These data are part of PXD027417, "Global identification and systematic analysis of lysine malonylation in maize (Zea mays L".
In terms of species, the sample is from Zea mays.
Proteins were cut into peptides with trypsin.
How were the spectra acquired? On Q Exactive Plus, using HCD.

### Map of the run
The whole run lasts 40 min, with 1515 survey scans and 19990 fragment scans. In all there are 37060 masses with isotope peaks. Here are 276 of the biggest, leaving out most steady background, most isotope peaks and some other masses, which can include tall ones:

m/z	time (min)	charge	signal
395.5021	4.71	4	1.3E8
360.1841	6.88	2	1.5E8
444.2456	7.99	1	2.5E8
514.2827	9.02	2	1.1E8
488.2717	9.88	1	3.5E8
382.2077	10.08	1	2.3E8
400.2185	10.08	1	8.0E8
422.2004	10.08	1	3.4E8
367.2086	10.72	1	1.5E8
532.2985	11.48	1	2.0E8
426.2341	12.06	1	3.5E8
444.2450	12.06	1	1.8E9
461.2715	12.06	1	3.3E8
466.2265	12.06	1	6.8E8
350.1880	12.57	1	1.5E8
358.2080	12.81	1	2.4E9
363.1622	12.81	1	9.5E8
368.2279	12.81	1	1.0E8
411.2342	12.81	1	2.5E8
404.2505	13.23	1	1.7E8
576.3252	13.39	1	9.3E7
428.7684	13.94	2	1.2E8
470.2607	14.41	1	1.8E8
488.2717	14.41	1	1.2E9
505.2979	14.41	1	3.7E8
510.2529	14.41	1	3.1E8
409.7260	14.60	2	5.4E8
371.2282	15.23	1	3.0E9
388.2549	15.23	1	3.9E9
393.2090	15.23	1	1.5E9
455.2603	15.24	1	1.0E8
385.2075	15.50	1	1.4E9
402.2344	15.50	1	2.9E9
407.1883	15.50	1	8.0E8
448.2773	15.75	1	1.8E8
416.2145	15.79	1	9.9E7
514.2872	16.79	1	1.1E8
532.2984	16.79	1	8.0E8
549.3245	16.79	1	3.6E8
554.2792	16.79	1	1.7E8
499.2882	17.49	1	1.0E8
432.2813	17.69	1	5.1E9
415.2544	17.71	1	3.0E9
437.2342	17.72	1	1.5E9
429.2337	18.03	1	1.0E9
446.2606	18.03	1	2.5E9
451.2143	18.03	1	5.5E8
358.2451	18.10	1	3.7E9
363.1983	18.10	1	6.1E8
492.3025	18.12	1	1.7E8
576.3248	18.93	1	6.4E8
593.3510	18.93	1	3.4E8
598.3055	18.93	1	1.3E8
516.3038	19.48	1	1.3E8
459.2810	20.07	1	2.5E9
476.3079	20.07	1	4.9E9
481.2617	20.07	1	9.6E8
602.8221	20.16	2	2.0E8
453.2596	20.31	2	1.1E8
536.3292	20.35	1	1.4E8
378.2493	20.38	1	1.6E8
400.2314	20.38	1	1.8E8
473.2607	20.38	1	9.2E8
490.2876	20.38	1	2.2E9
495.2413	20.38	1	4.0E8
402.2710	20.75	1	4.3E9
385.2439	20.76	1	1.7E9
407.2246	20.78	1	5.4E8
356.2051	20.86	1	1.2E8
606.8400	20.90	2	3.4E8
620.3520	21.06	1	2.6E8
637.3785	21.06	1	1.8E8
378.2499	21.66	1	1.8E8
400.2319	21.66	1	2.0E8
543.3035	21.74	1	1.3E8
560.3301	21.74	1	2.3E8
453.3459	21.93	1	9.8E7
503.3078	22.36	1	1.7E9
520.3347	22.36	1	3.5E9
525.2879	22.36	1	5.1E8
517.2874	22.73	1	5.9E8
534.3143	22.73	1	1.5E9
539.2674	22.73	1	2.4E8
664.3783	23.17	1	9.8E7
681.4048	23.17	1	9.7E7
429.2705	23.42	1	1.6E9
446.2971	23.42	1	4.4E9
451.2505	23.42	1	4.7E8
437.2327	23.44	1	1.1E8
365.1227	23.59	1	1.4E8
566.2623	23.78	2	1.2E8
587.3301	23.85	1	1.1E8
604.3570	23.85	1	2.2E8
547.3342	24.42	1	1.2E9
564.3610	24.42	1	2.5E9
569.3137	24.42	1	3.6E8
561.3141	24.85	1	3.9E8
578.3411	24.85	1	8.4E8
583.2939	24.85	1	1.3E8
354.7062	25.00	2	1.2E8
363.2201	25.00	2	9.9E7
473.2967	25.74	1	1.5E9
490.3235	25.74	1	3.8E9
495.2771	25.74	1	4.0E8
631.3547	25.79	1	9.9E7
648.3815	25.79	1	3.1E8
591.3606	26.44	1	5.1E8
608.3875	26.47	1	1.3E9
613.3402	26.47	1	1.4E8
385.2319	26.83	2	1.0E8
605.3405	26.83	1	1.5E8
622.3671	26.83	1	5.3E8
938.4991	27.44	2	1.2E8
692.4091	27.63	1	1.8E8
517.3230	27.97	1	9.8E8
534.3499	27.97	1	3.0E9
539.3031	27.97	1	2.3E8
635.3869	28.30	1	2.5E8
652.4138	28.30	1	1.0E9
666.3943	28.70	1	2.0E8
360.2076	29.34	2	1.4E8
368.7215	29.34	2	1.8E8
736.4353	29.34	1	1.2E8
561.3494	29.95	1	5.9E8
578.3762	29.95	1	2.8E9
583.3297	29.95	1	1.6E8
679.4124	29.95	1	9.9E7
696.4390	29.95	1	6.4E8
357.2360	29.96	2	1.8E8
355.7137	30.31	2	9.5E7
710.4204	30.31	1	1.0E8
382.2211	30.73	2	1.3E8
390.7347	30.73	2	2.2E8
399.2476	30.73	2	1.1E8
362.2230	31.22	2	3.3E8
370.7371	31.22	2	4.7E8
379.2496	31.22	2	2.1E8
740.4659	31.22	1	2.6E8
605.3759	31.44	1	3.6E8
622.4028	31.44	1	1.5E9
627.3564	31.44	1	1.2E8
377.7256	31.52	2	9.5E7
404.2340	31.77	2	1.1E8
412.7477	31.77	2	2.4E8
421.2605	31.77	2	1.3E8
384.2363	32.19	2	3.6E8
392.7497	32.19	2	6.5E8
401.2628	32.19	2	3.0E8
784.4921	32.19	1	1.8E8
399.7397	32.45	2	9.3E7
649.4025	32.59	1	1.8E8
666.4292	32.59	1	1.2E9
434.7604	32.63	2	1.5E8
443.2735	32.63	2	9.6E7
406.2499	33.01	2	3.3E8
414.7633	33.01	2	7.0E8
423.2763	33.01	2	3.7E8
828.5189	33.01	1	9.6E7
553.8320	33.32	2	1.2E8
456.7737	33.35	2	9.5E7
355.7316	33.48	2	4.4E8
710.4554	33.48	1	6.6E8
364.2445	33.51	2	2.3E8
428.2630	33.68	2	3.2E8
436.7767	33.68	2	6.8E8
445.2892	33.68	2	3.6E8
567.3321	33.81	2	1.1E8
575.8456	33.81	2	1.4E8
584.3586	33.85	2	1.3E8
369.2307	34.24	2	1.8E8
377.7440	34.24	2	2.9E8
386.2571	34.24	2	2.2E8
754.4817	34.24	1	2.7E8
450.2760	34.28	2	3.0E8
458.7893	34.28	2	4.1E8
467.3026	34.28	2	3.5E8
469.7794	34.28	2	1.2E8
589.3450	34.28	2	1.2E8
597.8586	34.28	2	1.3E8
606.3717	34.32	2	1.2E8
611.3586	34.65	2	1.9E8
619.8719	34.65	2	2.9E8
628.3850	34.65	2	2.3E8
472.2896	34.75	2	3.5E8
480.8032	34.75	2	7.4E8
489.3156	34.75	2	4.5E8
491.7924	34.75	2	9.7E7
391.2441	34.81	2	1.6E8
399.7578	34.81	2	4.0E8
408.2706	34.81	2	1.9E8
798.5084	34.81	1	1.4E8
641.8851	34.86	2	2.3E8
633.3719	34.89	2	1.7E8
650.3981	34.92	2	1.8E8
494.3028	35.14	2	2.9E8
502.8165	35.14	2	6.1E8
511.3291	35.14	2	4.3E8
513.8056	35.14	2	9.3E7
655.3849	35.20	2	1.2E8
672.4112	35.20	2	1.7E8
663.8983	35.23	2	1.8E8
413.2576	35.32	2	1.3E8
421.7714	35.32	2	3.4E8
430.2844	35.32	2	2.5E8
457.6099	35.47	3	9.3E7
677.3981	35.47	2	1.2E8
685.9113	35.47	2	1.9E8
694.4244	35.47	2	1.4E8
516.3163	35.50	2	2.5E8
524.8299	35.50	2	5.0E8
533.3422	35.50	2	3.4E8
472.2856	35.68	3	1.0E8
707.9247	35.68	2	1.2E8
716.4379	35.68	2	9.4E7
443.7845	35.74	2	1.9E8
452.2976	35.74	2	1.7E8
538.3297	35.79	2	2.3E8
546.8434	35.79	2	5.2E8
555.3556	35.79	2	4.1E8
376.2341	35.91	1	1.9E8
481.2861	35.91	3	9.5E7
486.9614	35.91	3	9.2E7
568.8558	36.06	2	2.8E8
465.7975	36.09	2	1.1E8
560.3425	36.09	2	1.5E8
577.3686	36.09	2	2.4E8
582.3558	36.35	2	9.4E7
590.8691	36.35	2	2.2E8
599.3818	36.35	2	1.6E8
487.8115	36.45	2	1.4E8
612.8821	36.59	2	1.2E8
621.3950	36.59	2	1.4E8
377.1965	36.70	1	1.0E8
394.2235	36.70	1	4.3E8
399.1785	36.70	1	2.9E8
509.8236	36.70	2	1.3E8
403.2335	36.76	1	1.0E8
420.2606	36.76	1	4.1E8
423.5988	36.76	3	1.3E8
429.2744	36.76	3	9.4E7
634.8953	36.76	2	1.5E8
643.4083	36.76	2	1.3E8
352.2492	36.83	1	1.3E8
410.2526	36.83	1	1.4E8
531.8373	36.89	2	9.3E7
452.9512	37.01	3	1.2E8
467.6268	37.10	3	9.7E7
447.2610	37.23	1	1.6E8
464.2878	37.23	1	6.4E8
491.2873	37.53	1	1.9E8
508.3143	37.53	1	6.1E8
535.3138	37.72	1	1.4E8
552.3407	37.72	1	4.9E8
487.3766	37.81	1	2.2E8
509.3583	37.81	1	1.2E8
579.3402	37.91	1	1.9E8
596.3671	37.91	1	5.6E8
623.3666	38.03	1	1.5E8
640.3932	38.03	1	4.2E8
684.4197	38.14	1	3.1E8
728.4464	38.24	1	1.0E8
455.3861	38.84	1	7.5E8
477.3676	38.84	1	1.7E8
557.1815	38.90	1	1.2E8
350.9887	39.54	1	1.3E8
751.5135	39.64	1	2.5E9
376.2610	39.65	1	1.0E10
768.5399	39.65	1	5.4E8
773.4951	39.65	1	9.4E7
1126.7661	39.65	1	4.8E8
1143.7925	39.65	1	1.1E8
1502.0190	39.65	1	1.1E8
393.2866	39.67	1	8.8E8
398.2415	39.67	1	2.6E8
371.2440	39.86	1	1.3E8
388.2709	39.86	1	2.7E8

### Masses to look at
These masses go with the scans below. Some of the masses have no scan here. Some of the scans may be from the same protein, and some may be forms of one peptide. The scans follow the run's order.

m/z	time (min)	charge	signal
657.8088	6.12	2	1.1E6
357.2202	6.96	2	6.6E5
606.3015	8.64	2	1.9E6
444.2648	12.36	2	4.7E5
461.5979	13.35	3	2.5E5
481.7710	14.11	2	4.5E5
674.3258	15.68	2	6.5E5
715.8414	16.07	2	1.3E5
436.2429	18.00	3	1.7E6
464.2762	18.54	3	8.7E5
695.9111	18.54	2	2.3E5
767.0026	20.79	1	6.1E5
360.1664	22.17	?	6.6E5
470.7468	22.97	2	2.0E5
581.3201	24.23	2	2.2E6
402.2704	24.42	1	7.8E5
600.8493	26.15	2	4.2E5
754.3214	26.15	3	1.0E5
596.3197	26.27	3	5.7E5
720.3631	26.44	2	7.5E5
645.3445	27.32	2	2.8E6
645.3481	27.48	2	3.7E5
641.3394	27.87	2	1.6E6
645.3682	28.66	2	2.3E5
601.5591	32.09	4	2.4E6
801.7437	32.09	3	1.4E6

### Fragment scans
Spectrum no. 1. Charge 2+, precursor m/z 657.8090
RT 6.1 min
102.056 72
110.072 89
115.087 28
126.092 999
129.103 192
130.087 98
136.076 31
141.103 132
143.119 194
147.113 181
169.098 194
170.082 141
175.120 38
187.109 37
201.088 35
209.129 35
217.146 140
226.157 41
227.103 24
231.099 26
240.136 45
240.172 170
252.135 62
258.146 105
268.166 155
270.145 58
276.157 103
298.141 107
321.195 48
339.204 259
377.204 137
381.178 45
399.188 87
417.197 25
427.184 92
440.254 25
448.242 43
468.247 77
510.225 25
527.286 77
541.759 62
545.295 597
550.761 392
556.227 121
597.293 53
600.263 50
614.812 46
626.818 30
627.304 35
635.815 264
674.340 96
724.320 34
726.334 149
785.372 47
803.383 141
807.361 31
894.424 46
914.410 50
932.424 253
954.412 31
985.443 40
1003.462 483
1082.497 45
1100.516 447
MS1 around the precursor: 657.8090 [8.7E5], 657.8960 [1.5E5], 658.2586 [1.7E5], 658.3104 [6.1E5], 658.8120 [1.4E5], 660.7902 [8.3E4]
Labelled peaks: 147.113 [y1 +K], 276.157 [y2 +E], 377.204 [y3 +T], 448.242 [y4 +A], 545.295 [y5 +P], 674.340 [y6 +E], 803.383 [y7 +E], 932.424 [y8 +E], 1003.462 [y9 +A], 1100.516 [y10 +P], 550.761 [y10 2+], 129.103 [y1-H2O], 130.087 [y1-NH3], 258.146 [y2-H2O], 527.286 [y5-H2O], 785.372 [y7-H2O], 914.410 [y8-H2O], 985.443 [y9-H2O], 1082.497 [y10-H2O], 541.759 [y10-H2O 2+], 187.109 [a1], 141.103 [PA-CO internal], 169.098 [PA internal], 201.088 [AE internal], 227.103 [EP internal], 231.099 [TE internal], 252.135 [PAT-H2O internal], 270.145 [PAT internal], 298.141 [PAE internal], 399.188 [EPAT internal], 427.184 [PAEE internal], 556.227 [PAEEE internal], 102.056 [immonium E]
Rank 1: K(mal)PAEEEPATEK (very high)

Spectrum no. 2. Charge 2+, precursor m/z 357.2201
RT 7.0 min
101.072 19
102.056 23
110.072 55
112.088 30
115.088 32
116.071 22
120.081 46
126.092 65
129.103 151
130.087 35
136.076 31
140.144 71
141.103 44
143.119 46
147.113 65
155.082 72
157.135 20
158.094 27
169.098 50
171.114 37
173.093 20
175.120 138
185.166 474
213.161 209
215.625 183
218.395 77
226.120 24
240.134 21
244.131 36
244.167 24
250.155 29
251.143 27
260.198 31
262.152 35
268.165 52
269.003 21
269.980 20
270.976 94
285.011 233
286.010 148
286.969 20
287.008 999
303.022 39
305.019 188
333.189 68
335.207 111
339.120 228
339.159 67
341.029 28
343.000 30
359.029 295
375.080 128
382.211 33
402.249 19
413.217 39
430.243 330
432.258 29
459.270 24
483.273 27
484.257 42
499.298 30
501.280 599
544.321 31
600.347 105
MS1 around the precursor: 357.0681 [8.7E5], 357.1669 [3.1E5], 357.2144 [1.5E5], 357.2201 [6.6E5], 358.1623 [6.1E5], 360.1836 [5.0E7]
Labelled peaks: 175.120 [y1 +R], 262.152 [y2 +S], 333.189 [y3 +A], 430.243 [y4 +P], 215.625 [y4 2+], 501.280 [y5 +A], 251.143 [y5 2+], 600.347 [y6 +V], 213.161 [b2 +LV], 158.094 [y1-NH3], 413.217 [y4-NH3], 483.273 [y5-H2O], 484.257 [y5-NH3], 185.166 [a2], 240.134 [APA internal], 268.165 [VAP internal], 112.088 [immonium R-NH3]
Rank 1: LVAPASR (very high)

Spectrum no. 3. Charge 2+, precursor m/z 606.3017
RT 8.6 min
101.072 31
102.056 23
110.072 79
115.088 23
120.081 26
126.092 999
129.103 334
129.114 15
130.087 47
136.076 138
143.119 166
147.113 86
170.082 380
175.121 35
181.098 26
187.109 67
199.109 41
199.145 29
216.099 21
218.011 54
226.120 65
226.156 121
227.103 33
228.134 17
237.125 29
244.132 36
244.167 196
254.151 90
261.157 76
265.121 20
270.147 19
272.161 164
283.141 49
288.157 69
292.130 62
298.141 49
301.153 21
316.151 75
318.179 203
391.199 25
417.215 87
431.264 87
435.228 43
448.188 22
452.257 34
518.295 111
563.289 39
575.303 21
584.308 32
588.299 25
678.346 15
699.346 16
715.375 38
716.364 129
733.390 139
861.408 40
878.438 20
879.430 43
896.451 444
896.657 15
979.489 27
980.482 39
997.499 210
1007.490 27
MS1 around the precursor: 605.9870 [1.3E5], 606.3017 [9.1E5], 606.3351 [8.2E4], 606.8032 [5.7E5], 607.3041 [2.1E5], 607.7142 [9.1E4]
Labelled peaks: 147.113 [y1 +K], 261.157 [y2 +N], 318.179 [y3 +G], 431.264 [y4 +L], 518.295 [y5 +S], 733.390 [y7 +QS], 896.451 [y8 +Y], 997.499 [y9 +T], 316.151 [b2 +K(mal)T], 129.103 [y1-H2O], 130.087 [y1-NH3], 244.132 [y2-NH3], 301.153 [y3-NH3], 588.299 [y6-NH3], 715.375 [y7-H2O], 716.364 [y7-NH3], 878.438 [y8-H2O], 879.430 [y8-NH3], 979.489 [y9-H2O], 298.141 [b2-H2O], 187.109 [a1], 288.157 [a2], 101.072 [immonium Q], 136.076 [immonium Y]
Rank 1: K(mal)TYQSSLGNK (very high)

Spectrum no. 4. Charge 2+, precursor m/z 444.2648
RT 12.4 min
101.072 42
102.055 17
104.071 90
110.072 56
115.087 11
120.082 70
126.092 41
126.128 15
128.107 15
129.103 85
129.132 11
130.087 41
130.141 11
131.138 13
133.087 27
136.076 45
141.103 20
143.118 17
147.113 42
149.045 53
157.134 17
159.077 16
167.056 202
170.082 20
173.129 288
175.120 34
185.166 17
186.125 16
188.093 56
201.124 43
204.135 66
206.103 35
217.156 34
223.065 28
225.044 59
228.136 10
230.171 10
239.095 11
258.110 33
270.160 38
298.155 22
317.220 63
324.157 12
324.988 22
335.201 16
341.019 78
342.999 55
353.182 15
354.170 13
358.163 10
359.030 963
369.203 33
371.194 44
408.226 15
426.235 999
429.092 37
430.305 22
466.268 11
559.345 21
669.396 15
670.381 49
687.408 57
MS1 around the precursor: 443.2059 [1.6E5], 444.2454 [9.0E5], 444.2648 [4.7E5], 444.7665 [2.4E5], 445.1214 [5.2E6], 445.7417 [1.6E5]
Labelled peaks: 147.113 [y1 +K], 204.135 [y2 +G], 317.220 [y3 +I], 430.305 [y4 +I], 559.345 [y5 +E], 687.408 [y6 +Q], 201.124 [b2 +TV], 129.103 [y1-H2O], 130.087 [y1-NH3], 186.125 [y2-H2O], 669.396 [y6-H2O], 670.381 [y6-NH3], 335.201 [y6-H2O 2+], 173.129 [a2], 101.072 [immonium Q], 102.055 [immonium E]
Rank 1: TVQEIIGK (very high)

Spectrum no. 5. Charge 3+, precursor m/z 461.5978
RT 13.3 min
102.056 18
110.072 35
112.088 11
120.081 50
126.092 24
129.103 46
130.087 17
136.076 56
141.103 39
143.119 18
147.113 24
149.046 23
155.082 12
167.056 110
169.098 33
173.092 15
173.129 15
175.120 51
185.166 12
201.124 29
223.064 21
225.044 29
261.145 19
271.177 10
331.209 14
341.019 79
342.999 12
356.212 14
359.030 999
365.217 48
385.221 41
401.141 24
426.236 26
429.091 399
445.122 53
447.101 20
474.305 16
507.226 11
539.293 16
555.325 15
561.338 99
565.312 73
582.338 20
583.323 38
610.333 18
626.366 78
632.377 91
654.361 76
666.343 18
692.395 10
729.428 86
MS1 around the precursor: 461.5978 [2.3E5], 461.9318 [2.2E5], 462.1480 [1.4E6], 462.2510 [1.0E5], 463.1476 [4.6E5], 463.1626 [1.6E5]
Labelled peaks: 175.120 [y1 +R], 474.305 [y4 +SVL], 561.338 [y5 +S], 632.377 [y6 +A], 729.428 [y7 +P], 365.217 [y7 2+], 385.221 [b3 +RVE], 583.323 [b5 +PT], 654.361 [b6 +A], 271.177 [y2-NH3], 356.212 [y7-H2O 2+], 120.081 [b2-NH3 2+], 565.312 [b5-H2O], 539.293 [b11-H2O 2+], 555.325 [a5], 626.366 [a6], 102.056 [immonium E], 112.088 [immonium R-NH3]
Rank 1: RVEPTAPASSVLR (very high)

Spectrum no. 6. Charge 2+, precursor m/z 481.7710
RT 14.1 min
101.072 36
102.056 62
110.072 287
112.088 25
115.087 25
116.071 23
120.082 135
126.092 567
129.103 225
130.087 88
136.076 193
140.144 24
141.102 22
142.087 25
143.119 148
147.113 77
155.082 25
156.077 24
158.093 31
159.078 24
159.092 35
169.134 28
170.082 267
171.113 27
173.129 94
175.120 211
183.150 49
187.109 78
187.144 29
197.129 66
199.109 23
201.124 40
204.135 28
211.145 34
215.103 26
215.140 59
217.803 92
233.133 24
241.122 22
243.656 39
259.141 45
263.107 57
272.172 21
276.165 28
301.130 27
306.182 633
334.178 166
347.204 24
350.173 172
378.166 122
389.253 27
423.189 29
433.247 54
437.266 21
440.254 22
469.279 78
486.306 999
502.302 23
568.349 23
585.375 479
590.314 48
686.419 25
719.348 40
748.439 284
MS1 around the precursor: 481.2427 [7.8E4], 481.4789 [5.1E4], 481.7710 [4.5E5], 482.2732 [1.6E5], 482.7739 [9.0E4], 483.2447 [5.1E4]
Labelled peaks: 175.120 [y1 +R], 276.165 [y2 +T], 389.253 [y3 +I], 486.306 [y4 +P], 243.656 [y4 2+], 585.375 [y5 +V], 748.439 [y6 +Y], 378.166 [b2 +K(mal)Y], 158.093 [y1-NH3], 259.141 [y2-NH3], 469.279 [y4-NH3], 568.349 [y5-NH3], 187.109 [a1], 350.173 [a2], 169.134 [VP-CO internal], 183.150 [PI-CO internal], 187.144 [IT-CO internal], 197.129 [VP internal], 211.145 [PI internal], 215.140 [IT internal], 112.088 [immonium R-NH3], 136.076 [immonium Y]
Rank 1: K(mal)YVPITR (very high)

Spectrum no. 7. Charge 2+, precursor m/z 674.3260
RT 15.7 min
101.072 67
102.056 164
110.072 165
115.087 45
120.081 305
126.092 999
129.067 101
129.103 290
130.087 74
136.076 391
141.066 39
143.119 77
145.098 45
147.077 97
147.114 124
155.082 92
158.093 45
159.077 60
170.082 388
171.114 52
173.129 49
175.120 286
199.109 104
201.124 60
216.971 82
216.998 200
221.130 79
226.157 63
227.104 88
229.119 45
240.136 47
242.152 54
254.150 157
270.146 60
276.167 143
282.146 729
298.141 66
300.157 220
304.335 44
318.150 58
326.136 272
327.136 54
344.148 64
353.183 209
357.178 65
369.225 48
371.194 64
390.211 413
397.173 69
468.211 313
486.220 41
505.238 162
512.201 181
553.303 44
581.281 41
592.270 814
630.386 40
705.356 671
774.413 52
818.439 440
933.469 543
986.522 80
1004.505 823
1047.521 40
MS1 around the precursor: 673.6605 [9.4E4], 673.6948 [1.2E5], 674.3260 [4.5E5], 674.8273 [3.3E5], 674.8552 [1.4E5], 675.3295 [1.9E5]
Labelled peaks: 175.120 [y1 +R], 390.211 [y3 +SQ], 505.238 [y4 +D], 592.270 [y5 +S], 705.356 [y6 +L], 353.183 [y6 2+], 818.439 [y7 +L], 933.469 [y8 +D], 1004.505 [y9 +A], 344.148 [b2 +EK(mal)], 158.093 [y1-NH3], 326.136 [b2-H2O], 397.173 [b3-H2O], 512.201 [b4-H2O], 102.056 [a1], 173.129 [LS-CO internal], 201.124 [LS internal], 229.119 [DL internal], 300.157 [ADL internal], 101.072 [immonium Q], 327.136 [b2-H2O isotope]
Rank 1: EK(mal)ADLLSDSQR (very high)

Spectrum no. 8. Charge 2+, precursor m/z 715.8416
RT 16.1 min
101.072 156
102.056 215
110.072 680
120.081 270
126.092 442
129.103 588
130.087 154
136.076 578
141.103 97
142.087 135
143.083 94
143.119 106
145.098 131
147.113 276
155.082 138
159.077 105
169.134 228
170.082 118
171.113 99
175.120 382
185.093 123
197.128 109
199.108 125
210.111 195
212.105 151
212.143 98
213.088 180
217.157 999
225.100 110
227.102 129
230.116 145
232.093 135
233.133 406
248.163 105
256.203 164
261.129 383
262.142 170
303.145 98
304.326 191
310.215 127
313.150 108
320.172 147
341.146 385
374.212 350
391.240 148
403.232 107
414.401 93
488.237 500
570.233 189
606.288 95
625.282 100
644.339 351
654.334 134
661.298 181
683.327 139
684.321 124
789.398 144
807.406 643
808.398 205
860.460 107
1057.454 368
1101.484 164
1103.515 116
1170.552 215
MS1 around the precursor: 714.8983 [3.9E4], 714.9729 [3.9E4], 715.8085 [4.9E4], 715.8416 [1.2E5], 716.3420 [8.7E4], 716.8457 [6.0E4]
Labelled peaks: -
Rank 1: unassigned

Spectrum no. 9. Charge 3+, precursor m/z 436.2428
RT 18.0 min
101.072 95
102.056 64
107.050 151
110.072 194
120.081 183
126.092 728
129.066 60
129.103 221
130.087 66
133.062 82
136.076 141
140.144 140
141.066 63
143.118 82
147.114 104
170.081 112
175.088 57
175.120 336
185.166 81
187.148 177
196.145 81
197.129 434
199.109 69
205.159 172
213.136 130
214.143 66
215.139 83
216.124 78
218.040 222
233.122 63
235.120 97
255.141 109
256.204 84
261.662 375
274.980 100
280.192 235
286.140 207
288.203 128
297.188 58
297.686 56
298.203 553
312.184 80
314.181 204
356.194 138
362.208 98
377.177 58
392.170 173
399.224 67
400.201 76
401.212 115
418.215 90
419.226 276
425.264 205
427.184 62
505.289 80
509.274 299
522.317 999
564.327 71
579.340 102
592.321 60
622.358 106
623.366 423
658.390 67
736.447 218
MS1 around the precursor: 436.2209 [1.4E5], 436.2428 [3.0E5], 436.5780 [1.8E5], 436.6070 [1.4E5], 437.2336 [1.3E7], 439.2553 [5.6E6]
Labelled peaks: 175.120 [y1 +R], 288.203 [y2 +L], 425.264 [y3 +H], 213.136 [y3 2+], 522.317 [y4 +P], 261.662 [y4 2+], 623.366 [y5 +T], 312.184 [y5 2+], 736.447 [y6 +I], 286.140 [b4 2+], 505.289 [y4-NH3], 101.072 [a1], 110.072 [immonium H]
Rank 1: QLDK(mal)ITPHLR (very high)

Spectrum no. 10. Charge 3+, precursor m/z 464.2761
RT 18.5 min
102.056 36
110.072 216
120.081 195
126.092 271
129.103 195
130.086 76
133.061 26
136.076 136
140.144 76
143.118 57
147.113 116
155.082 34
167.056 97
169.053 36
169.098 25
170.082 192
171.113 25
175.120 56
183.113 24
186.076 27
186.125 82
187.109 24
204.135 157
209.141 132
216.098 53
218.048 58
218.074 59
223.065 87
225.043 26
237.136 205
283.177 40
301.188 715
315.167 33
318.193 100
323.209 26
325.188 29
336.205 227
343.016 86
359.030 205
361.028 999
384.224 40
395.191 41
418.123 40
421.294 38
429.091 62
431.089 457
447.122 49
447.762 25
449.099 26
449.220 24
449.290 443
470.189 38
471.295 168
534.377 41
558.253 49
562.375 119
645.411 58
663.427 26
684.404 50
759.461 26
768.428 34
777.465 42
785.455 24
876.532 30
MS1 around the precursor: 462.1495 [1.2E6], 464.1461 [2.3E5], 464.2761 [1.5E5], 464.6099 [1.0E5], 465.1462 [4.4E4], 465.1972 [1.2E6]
Labelled peaks: 147.113 [y1 +K], 204.135 [y2 +G], 301.188 [y3 +P], 237.136 [b2 +HV], 336.205 [b3 +V], 449.290 [b4 +L], 562.375 [b5 +I], 663.427 [b6 +T], 777.465 [b7 +N], 876.532 [b8 +V], 129.103 [y1-H2O], 130.086 [y1-NH3], 186.125 [y2-H2O], 187.109 [y2-NH3], 283.177 [y3-H2O], 318.193 [b3-H2O], 645.411 [b6-H2O], 323.209 [b6-H2O 2+], 759.461 [b7-H2O], 209.141 [a2], 421.294 [a4], 534.377 [a5], 315.167 [TNV internal], 110.072 [immonium H]
Rank 1: HVVLITNVK(mal)PGK (very high)

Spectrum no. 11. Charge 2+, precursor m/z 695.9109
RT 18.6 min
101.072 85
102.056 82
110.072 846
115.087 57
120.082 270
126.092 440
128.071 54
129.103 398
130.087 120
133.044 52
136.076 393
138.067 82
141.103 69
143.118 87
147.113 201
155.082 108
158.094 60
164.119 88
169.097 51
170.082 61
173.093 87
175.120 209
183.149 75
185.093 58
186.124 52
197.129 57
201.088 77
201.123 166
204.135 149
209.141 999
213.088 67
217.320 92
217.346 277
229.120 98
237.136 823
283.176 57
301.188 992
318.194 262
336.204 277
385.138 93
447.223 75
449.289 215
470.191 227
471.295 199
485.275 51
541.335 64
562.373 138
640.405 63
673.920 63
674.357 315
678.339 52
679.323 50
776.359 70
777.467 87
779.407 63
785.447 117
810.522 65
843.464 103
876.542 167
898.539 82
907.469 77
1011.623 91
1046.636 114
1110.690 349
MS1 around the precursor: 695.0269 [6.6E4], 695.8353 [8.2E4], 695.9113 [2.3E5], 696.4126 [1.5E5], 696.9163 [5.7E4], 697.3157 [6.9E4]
The same neutral mass as scan 10, in a different charge state and at about the same time. Recurring here: scan 10's b3, b4, b5, b7, b8, y1, y2 and y3.
Labelled peaks: 147.113 [y1 +K], 204.135 [y2 +G], 301.188 [y3 +P], 237.136 [b2 +HV], 336.204 [b3 +V], 449.289 [b4 +L], 562.373 [b5 +I], 777.467 [b7 +TN], 876.542 [b8 +V], 129.103 [y1-H2O], 130.087 [y1-NH3], 186.124 [y2-H2O], 283.176 [y3-H2O], 318.194 [b3-H2O], 209.141 [a2], 155.082 [PG internal], 110.072 [immonium H]
Rank 1: HVVLITNVK(mal)PGK (very high)

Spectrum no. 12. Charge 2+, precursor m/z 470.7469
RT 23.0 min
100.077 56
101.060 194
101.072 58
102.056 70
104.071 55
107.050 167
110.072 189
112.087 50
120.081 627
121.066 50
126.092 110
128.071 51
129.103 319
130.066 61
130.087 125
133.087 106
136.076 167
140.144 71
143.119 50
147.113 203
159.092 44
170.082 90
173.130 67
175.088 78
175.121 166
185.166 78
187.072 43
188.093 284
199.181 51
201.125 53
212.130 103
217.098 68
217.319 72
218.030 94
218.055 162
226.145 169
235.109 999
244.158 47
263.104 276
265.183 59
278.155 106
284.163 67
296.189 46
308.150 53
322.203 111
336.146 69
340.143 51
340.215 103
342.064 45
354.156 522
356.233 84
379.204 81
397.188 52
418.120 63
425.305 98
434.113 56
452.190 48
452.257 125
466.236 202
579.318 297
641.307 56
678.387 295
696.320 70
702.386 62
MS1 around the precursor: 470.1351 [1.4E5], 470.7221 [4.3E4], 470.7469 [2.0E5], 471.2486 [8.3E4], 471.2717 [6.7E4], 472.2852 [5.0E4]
Labelled peaks: 147.113 [y1 +K], 278.155 [y2 +M], 379.204 [y3 +T], 466.236 [y4 +S], 579.318 [y5 +L], 678.387 [y6 +V], 263.104 [b2 +DF], 129.103 [y1-H2O], 130.087 [y1-NH3], 235.109 [a2], 120.081 [immonium F]
Rank 1: DFVLSTMK (high)

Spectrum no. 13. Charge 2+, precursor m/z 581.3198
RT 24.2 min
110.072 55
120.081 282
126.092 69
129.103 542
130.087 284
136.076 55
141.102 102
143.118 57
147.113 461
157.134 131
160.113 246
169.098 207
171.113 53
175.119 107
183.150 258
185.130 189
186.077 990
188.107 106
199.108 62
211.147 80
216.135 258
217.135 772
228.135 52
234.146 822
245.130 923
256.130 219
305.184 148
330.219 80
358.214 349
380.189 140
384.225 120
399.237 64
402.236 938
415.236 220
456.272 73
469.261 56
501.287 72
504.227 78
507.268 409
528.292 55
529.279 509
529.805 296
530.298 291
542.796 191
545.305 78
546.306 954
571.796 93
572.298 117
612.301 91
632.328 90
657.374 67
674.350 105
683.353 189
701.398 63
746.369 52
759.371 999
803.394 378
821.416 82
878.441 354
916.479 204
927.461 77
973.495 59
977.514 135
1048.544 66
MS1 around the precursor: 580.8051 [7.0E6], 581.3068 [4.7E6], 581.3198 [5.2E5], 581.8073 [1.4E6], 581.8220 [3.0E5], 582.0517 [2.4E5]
Labelled peaks: 175.119 [y1 +R], 545.305 [y4 +ELQ], 674.350 [y5 +E], 821.416 [y6 +F], 878.441 [y7 +G], 977.514 [y8 +V], 1048.544 [y9 +A], 185.130 [b2 +LA], 746.369 [b7], 399.237 [y3-NH3], 157.134 [a2], 120.081 [immonium F]
Rank 1: LAVGFEELQR (high)

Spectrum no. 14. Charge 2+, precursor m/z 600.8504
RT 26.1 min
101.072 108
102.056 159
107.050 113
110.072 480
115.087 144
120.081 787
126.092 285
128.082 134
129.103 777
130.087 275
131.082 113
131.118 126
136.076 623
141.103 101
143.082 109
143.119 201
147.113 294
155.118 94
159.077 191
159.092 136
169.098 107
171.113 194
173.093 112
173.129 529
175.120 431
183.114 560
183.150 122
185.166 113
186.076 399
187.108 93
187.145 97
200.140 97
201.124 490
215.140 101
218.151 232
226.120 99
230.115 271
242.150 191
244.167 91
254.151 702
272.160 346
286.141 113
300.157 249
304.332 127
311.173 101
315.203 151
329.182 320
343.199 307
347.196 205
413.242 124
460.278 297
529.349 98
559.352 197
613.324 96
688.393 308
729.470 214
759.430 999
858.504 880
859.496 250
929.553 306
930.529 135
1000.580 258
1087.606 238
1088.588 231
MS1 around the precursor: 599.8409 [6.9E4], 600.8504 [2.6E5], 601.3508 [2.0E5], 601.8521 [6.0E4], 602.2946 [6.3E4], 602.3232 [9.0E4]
Labelled peaks: 147.113 [y1 +K], 218.151 [y2 +A], 347.196 [y3 +E], 460.278 [y4 +L], 559.352 [y5 +V], 688.393 [y6 +E], 759.430 [y7 +A], 858.504 [y8 +V], 929.553 [y9 +A], 1000.580 [y10 +A], 1087.606 [y11 +S], 201.124 [b2 +LS], 272.160 [b3 +A], 343.199 [b4 +A], 129.103 [y1-H2O], 130.087 [y1-NH3], 200.140 [y2-H2O], 329.182 [y3-H2O], 183.114 [b2-H2O], 254.151 [b3-H2O], 173.129 [a2], 244.167 [a3], 315.203 [a4], 115.087 [AA-CO internal], 131.082 [SA-CO internal], 143.082 [AA internal], 143.119 [AV-CO internal], 159.077 [SA internal], 171.113 [AV internal], 230.115 [SAA internal], 242.150 [AAV internal], 300.157 [VAE internal], 413.242 [AEVL internal], 102.056 [immonium E], 859.496 [y8 isotope]
Rank 1: LSAAVAEVLEAK (very high)

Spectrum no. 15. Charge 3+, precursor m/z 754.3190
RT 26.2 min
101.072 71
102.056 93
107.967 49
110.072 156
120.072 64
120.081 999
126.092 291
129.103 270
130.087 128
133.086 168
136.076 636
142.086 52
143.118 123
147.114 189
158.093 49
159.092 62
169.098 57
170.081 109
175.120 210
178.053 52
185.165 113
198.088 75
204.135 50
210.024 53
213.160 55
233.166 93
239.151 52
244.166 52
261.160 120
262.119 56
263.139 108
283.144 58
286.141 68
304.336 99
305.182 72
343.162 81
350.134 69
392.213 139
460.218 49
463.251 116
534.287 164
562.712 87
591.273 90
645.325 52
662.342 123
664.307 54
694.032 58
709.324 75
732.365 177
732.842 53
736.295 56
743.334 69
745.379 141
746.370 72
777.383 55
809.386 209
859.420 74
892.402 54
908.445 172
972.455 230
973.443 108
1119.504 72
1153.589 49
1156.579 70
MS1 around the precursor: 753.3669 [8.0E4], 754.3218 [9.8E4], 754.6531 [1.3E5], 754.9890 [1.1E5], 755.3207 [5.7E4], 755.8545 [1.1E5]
Labelled peaks: 147.114 [y1 +K], 305.182 [y3 +GT], 392.213 [y4 +S], 463.251 [y5 +A], 534.287 [y6 +A], 662.342 [y7 +Q], 809.386 [y8 +M(ox)], 972.455 [y9 +Y], 1119.504 [y10 +F], 129.103 [y1-H2O], 130.087 [y1-NH3], 645.325 [y7-NH3], 745.379 [y8-CH4SO], 908.445 [y9-CH4SO], 732.842 [y13-NH3 2+], 562.712 [b9-H2O 2+], 262.119 [FN internal], 101.072 [immonium Q], 120.081 [immonium F], 136.076 [immonium Y], 746.370 [y8-CH4SO isotope], 973.443 [y9 isotope]
Rank 1: K(mal)DGYN(deam)DFNTFYM(ox)QAASGTK (low) or K(mal)DGYNDFN(deam)TFYM(ox)QAASGTK (low)

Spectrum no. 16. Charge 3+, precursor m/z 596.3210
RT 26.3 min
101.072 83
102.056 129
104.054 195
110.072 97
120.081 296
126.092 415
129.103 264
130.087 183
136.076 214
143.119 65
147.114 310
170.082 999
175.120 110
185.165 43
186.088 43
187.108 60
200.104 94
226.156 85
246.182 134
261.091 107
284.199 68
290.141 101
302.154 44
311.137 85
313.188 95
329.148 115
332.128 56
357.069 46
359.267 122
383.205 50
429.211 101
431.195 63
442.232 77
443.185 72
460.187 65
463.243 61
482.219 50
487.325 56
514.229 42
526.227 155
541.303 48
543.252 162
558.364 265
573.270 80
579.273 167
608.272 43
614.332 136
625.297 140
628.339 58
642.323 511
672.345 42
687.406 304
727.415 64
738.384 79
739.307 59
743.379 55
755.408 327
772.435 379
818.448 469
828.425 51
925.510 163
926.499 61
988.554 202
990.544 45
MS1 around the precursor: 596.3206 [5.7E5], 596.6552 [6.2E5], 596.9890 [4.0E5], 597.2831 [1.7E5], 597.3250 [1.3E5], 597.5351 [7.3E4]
Labelled peaks: 147.114 [y1 +K], 246.182 [y2 +V], 359.267 [y3 +L], 487.325 [y4 +Q], 558.364 [y5 +A], 687.406 [y6 +E], 818.448 [y7 +M], 429.211 [b4], 543.252 [b5 +N], 642.323 [b6 +V], 755.408 [b7 +L], 129.103 [y1-H2O], 130.087 [y1-NH3], 526.227 [b5-NH3], 625.297 [b6-NH3], 738.384 [b7-NH3], 614.332 [a6], 727.415 [a7], 313.188 [AQL internal], 329.148 [DNV internal], 332.128 [MEA internal], 442.232 [DNVL internal], 443.185 [NDNV internal], 460.187 [MEAQ internal], 541.303 [NVLK(mal) internal], 101.072 [immonium Q], 102.056 [immonium E], 104.054 [immonium M]
Rank 1: KANDNVLK(mal)MEAQLVK (very high)

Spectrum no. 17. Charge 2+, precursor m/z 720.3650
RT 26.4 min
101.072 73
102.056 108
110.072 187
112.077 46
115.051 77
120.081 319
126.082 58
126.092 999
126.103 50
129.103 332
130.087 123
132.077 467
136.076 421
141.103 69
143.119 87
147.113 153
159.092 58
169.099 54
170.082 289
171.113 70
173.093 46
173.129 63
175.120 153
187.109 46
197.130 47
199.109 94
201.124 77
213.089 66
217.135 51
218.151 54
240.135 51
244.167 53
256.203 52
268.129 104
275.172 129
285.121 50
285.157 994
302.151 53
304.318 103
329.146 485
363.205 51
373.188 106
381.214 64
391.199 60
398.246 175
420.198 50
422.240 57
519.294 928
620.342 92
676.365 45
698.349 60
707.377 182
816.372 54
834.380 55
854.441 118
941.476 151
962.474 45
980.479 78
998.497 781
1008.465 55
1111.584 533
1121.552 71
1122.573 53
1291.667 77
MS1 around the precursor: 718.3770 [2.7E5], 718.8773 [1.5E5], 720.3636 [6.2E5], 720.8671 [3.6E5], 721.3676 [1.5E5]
Labelled peaks: 147.113 [y1 +K], 218.151 [y2 +A], 275.172 [y3 +G], 422.240 [y4 +F], 519.294 [y5 +P], 620.342 [y6 +T], 707.377 [y7 +S], 854.441 [y8 +F], 941.476 [y9 +S], 998.497 [y10 +G], 1111.584 [y11 +I], 329.146 [b2 +NK(mal)], 129.103 [y1-H2O], 130.087 [y1-NH3], 201.124 [y2-NH3], 980.479 [y10-H2O], 143.119 [IG-CO internal], 171.113 [IG internal], 199.109 [TP internal], 302.151 [PFG internal], 373.188 [PFGA internal], 120.081 [immonium F]
Rank 1: NK(mal)IGSFSTPFGAK (very high)

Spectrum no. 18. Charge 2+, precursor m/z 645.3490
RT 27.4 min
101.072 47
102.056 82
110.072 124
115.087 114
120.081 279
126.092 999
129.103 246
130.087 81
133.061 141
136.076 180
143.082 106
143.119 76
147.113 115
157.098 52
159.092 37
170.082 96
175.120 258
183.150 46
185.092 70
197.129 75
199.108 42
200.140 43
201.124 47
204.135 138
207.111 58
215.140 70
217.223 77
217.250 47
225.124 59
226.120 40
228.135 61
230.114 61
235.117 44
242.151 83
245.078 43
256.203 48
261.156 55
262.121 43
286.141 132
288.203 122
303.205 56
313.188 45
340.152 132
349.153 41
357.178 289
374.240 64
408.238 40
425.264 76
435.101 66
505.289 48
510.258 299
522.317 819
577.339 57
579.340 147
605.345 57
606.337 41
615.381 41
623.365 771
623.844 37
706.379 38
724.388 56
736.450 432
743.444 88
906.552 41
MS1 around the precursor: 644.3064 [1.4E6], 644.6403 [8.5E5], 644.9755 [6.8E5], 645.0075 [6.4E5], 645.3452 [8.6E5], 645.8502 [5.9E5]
Compared with scan 9, this peptide measures about 17.02 Da lighter. The peaks in common include scan 9's y1, y2, y3, y4, y5 and y6.
Labelled peaks: 175.120 [y1 +R], 288.203 [y2 +L], 425.264 [y3 +H], 522.317 [y4 +P], 623.365 [y5 +T], 736.450 [y6 +I], 225.124 [b2 +(pyro)-QL], 340.152 [b3 +D], 408.238 [y3-NH3], 505.289 [y4-NH3], 606.337 [y5-NH3], 207.111 [b2-H2O], 197.129 [a2], 101.072 [immonium Q], 110.072 [immonium H]
Rank 1: (pyro)-QLDK(mal)ITPHLR (very high)

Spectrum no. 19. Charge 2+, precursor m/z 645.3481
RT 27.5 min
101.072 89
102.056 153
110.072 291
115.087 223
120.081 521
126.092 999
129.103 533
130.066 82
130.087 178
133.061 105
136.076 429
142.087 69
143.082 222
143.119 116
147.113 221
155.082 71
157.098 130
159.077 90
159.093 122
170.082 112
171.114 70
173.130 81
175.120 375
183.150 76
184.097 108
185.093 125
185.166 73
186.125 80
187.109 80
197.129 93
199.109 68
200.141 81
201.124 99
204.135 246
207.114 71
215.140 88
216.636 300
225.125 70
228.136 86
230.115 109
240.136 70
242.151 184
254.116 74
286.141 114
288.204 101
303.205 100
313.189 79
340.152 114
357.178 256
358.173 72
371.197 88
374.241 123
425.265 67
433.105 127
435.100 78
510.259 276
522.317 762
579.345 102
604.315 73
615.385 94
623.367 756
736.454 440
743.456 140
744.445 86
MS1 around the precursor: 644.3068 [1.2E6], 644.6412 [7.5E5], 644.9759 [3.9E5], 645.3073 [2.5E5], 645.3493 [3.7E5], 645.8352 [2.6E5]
The same precursor as scan 18 and at about the same time. Shared peaks include that scan's b2, b3, y1, y2, y3, y4, y5 and y6.
Labelled peaks: 175.120 [y1 +R], 288.204 [y2 +L], 425.265 [y3 +H], 522.317 [y4 +P], 623.367 [y5 +T], 736.454 [y6 +I], 225.125 [b2 +(pyro)-QL], 340.152 [b3 +D], 207.114 [b2-H2O], 197.129 [a2], 101.072 [immonium Q], 110.072 [immonium H]
Rank 1: (pyro)-QLDK(mal)ITPHLR (very high)

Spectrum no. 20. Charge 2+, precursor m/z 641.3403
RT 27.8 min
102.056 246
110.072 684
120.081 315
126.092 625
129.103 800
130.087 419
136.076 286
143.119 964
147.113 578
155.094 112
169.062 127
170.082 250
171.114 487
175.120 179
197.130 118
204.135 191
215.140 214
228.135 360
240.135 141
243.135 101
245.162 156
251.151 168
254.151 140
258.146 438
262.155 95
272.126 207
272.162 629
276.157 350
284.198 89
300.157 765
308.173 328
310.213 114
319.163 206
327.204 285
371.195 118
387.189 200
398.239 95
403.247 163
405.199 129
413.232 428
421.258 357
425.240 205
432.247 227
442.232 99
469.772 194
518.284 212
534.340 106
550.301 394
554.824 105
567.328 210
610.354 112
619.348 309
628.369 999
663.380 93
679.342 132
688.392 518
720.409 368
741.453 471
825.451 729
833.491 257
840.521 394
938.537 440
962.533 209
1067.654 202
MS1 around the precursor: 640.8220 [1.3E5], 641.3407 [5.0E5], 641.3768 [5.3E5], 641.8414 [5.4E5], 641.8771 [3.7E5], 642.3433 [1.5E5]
Labelled peaks: 147.113 [y1 +K], 276.157 [y2 +E], 405.199 [y3 +E], 518.284 [y4 +I], 300.157 [b3 +(ac)-SGI], 550.301 [b5 +IH], 129.103 [y1-H2O], 130.087 [y1-NH3], 258.146 [y2-H2O], 387.189 [y3-H2O], 169.062 [b2-H2O], 102.056 [a1], 272.162 [a3], 284.198 [GII internal], 421.258 [GIIH internal], 110.072 [immonium H]
Rank 1: (ac)-SGIIHK(mal)IEEK (high)

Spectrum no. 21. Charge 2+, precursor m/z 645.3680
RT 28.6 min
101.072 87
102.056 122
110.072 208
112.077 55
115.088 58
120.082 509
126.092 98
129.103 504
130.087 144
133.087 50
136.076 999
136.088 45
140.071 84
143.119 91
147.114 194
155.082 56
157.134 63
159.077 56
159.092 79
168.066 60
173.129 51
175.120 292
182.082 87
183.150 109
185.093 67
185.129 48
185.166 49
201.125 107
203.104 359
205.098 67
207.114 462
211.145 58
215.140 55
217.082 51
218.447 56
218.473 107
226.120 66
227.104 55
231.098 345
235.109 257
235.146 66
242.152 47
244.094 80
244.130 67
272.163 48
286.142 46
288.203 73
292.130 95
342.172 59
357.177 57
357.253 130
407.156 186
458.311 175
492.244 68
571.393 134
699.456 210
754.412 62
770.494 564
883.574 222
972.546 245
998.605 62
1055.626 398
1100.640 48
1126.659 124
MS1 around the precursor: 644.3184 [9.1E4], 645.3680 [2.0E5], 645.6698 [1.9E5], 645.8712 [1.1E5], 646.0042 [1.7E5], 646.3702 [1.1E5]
Labelled peaks: 175.120 [y1 +R], 288.203 [y2 +I], 458.311 [y4 +GI], 571.393 [y5 +L], 699.456 [y6 +Q], 770.494 [y7 +A], 883.574 [y8 +I], 998.605 [y9 +D], 1055.626 [y10 +G], 1126.659 [y11 +A], 235.109 [b2 +YA], 292.130 [b3 +G], 407.156 [b4 +D], 207.114 [a2], 157.134 [IA-CO internal], 185.129 [IA internal], 242.152 [QL internal], 244.094 [AGD internal], 286.142 [GDI internal], 357.177 [AGDI internal], 101.072 [immonium Q], 136.076 [immonium Y]
Rank 1: YAGDIAQLGIIR (very high)

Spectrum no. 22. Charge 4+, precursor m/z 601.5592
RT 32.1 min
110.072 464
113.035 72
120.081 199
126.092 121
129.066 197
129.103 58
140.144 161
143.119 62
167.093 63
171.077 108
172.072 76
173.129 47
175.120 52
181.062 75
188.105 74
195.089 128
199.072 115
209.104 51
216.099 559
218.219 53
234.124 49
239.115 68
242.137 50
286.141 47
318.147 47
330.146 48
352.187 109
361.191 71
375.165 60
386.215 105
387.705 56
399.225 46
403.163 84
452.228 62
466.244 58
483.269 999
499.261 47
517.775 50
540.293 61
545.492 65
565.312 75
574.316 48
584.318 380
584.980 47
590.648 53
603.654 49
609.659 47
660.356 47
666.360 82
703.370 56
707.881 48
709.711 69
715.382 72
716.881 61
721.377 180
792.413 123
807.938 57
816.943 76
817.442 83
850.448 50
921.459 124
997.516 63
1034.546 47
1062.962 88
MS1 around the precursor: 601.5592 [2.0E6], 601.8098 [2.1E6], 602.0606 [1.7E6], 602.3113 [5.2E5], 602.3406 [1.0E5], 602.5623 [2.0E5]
Labelled peaks: 175.120 [y1 +R], 386.215 [y4 +PGG], 483.269 [y5 +P], 242.137 [y5 2+], 584.318 [y6 +T], 721.377 [y7 +H], 361.191 [y7 2+], 792.413 [y8 +A], 921.459 [y9 +E], 1034.546 [y10 +L], 517.775 [y10 2+], 574.316 [y11 2+ +L], 216.099 [b2 +TN], 466.244 [y5-NH3], 703.370 [y7-H2O], 352.187 [y7-H2O 2+], 387.705 [y8-H2O 2+], 452.228 [y9-H2O 2+], 565.312 [y11-H2O 2+], 199.072 [b2-NH3], 403.163 [b4-NH3], 188.105 [a2], 167.093 [GH-CO internal], 195.089 [GH internal], 209.104 [AH internal], 239.115 [HT internal], 110.072 [immonium H], 120.081 [immonium F]
Rank 1: TNFGIGHSIK(mal)DLLEAHTPPGGR (high)

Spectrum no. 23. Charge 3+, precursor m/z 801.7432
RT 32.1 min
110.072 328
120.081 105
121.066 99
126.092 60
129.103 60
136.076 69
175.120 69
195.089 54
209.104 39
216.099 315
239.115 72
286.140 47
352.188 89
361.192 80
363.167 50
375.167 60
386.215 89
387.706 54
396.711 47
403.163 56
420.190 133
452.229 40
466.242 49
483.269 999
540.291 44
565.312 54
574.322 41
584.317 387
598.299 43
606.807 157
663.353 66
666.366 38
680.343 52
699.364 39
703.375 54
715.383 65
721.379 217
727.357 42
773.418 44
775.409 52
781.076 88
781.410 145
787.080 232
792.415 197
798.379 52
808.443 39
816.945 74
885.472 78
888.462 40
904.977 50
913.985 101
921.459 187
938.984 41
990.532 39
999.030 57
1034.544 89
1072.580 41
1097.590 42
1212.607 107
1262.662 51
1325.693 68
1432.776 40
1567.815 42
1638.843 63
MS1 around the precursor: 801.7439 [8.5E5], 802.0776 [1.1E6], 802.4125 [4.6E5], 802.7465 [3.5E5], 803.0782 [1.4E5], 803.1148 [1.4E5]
The same neutral mass as scan 22, at another charge and at about the same time. Recurring here: scan 22's y5, y6, y7, y7 2+, y8, y9, y10 and y11 2+.
Labelled peaks: 175.120 [y1 +R], 386.215 [y4 +PGG], 483.269 [y5 +P], 584.317 [y6 +T], 721.379 [y7 +H], 361.192 [y7 2+], 792.415 [y8 +A], 396.711 [y8 2+], 921.459 [y9 +E], 1034.544 [y10 +L], 574.322 [y11 2+ +L], 1262.662 [y12 +D], 216.099 [b2 +TN], 363.167 [b3 +F], 420.190 [b4 +G], 727.357 [b7 +IGH], 466.242 [y5-NH3], 352.188 [y7-H2O 2+], 387.706 [y8-H2O 2+], 452.229 [y9-H2O 2+], 565.312 [y11-H2O 2+], 403.163 [b4-NH3], 699.364 [a7], 195.089 [GH internal], 209.104 [AH internal], 239.115 [HT internal], 110.072 [immonium H], 120.081 [immonium F]
Rank 1: TNFGIGHSIK(mal)DLLEAHTPPGGR (very high)

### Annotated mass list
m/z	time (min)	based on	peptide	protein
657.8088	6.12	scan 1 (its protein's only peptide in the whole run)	K(mal)PAEEEPATEK	Histone H2B.3 (Q43261) (rests on one peptide)
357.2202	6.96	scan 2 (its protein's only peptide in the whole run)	LVAPASR	dihydroxy-acid dehydratase (A0A1D6KMC8) (rests on one peptide)
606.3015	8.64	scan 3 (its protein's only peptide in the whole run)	K(mal)TYQSSLGNK	Putative plant SNARE 13 (A0A1D6F273) (rests on one peptide)
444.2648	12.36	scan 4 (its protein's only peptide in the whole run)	TVQEIIGK	Carbamoyl phosphate synthase small chain, chloroplastic (A0A3L6EY16) (rests on one peptide)
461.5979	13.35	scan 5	RVEPTAPASSVLR	Protease Do-like 2 chloroplastic (B8A270)
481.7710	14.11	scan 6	K(mal)YVPITR	ndhF
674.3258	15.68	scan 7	EK(mal)ADLLSDSQR	Putative ATP synthase 24 kDa subunit mitochondrial (A0A1D6QU19)
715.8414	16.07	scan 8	unassigned	-
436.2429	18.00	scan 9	QLDK(mal)ITPHLR	Methionine--tRNA ligase, cytoplasmic (A0A3L6DPC8)
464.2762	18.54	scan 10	HVVLITNVK(mal)PGK	Methionine--tRNA ligase, cytoplasmic (A0A3L6DPC8)
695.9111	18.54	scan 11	HVVLITNVK(mal)PGK	Methionine--tRNA ligase, cytoplasmic (A0A3L6DPC8)
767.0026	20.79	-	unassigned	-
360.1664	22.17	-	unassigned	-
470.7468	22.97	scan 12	DFVLSTMK	ndhF
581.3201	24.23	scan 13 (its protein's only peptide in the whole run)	LAVGFEELQR	CYP38 (rests on one peptide)
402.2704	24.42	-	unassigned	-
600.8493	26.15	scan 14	LSAAVAEVLEAK	L-dopachrome isomerase (A0A8J8XHC1)
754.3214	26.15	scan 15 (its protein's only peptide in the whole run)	K(mal)DGYN(deam)DFNTFYM(ox)QAASGTK (uncertain)	PDZ domain-containing protein (A0A804PLV0) (rests on one peptide)
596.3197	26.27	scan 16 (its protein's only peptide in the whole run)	KANDNVLK(mal)MEAQLVK	2-hydroxyacyl-CoA lyase (A0A1D6FF26) (rests on one peptide)
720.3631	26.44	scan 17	NK(mal)IGSFSTPFGAK	ndhF
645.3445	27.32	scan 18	(pyro)-QLDK(mal)ITPHLR	Methionine--tRNA ligase, cytoplasmic (A0A3L6DPC8)
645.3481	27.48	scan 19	(pyro)-QLDK(mal)ITPHLR	Methionine--tRNA ligase, cytoplasmic (A0A3L6DPC8)
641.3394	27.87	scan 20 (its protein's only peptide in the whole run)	(ac)-SGIIHK(mal)IEEK	Dehydrin 13 (B6SP12) (rests on one peptide)
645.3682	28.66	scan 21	YAGDIAQLGIIR	Protease Do-like 2 chloroplastic (B8A270)
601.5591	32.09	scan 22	TNFGIGHSIK(mal)DLLEAHTPPGGR	psaB
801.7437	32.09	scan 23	TNFGIGHSIK(mal)DLLEAHTPPGGR	psaB

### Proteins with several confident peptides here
- Scans 5 and 21: 2 peptides of Protease Do-like 2 chloroplastic (LOC100280147, B8A270). These scans cover residues 344-356 and 393-404 of its 601 residues.
- Scans 6, 12 and 17: 3 peptides of NAD(P)H-quinone oxidoreductase subunit 5, chloroplastic (ndhF, P46620). These scans cover residues 389-395, 490-497 and 516-528 of its 738 residues.
- Scans 9, 10, 11, 18 and 19: 2 peptides of Methionine--tRNA ligase, cytoplasmic (Zm00014a_020859, A0A3L6DPC8). These scans cover residues 302-313 and 368-377 of its 408 residues.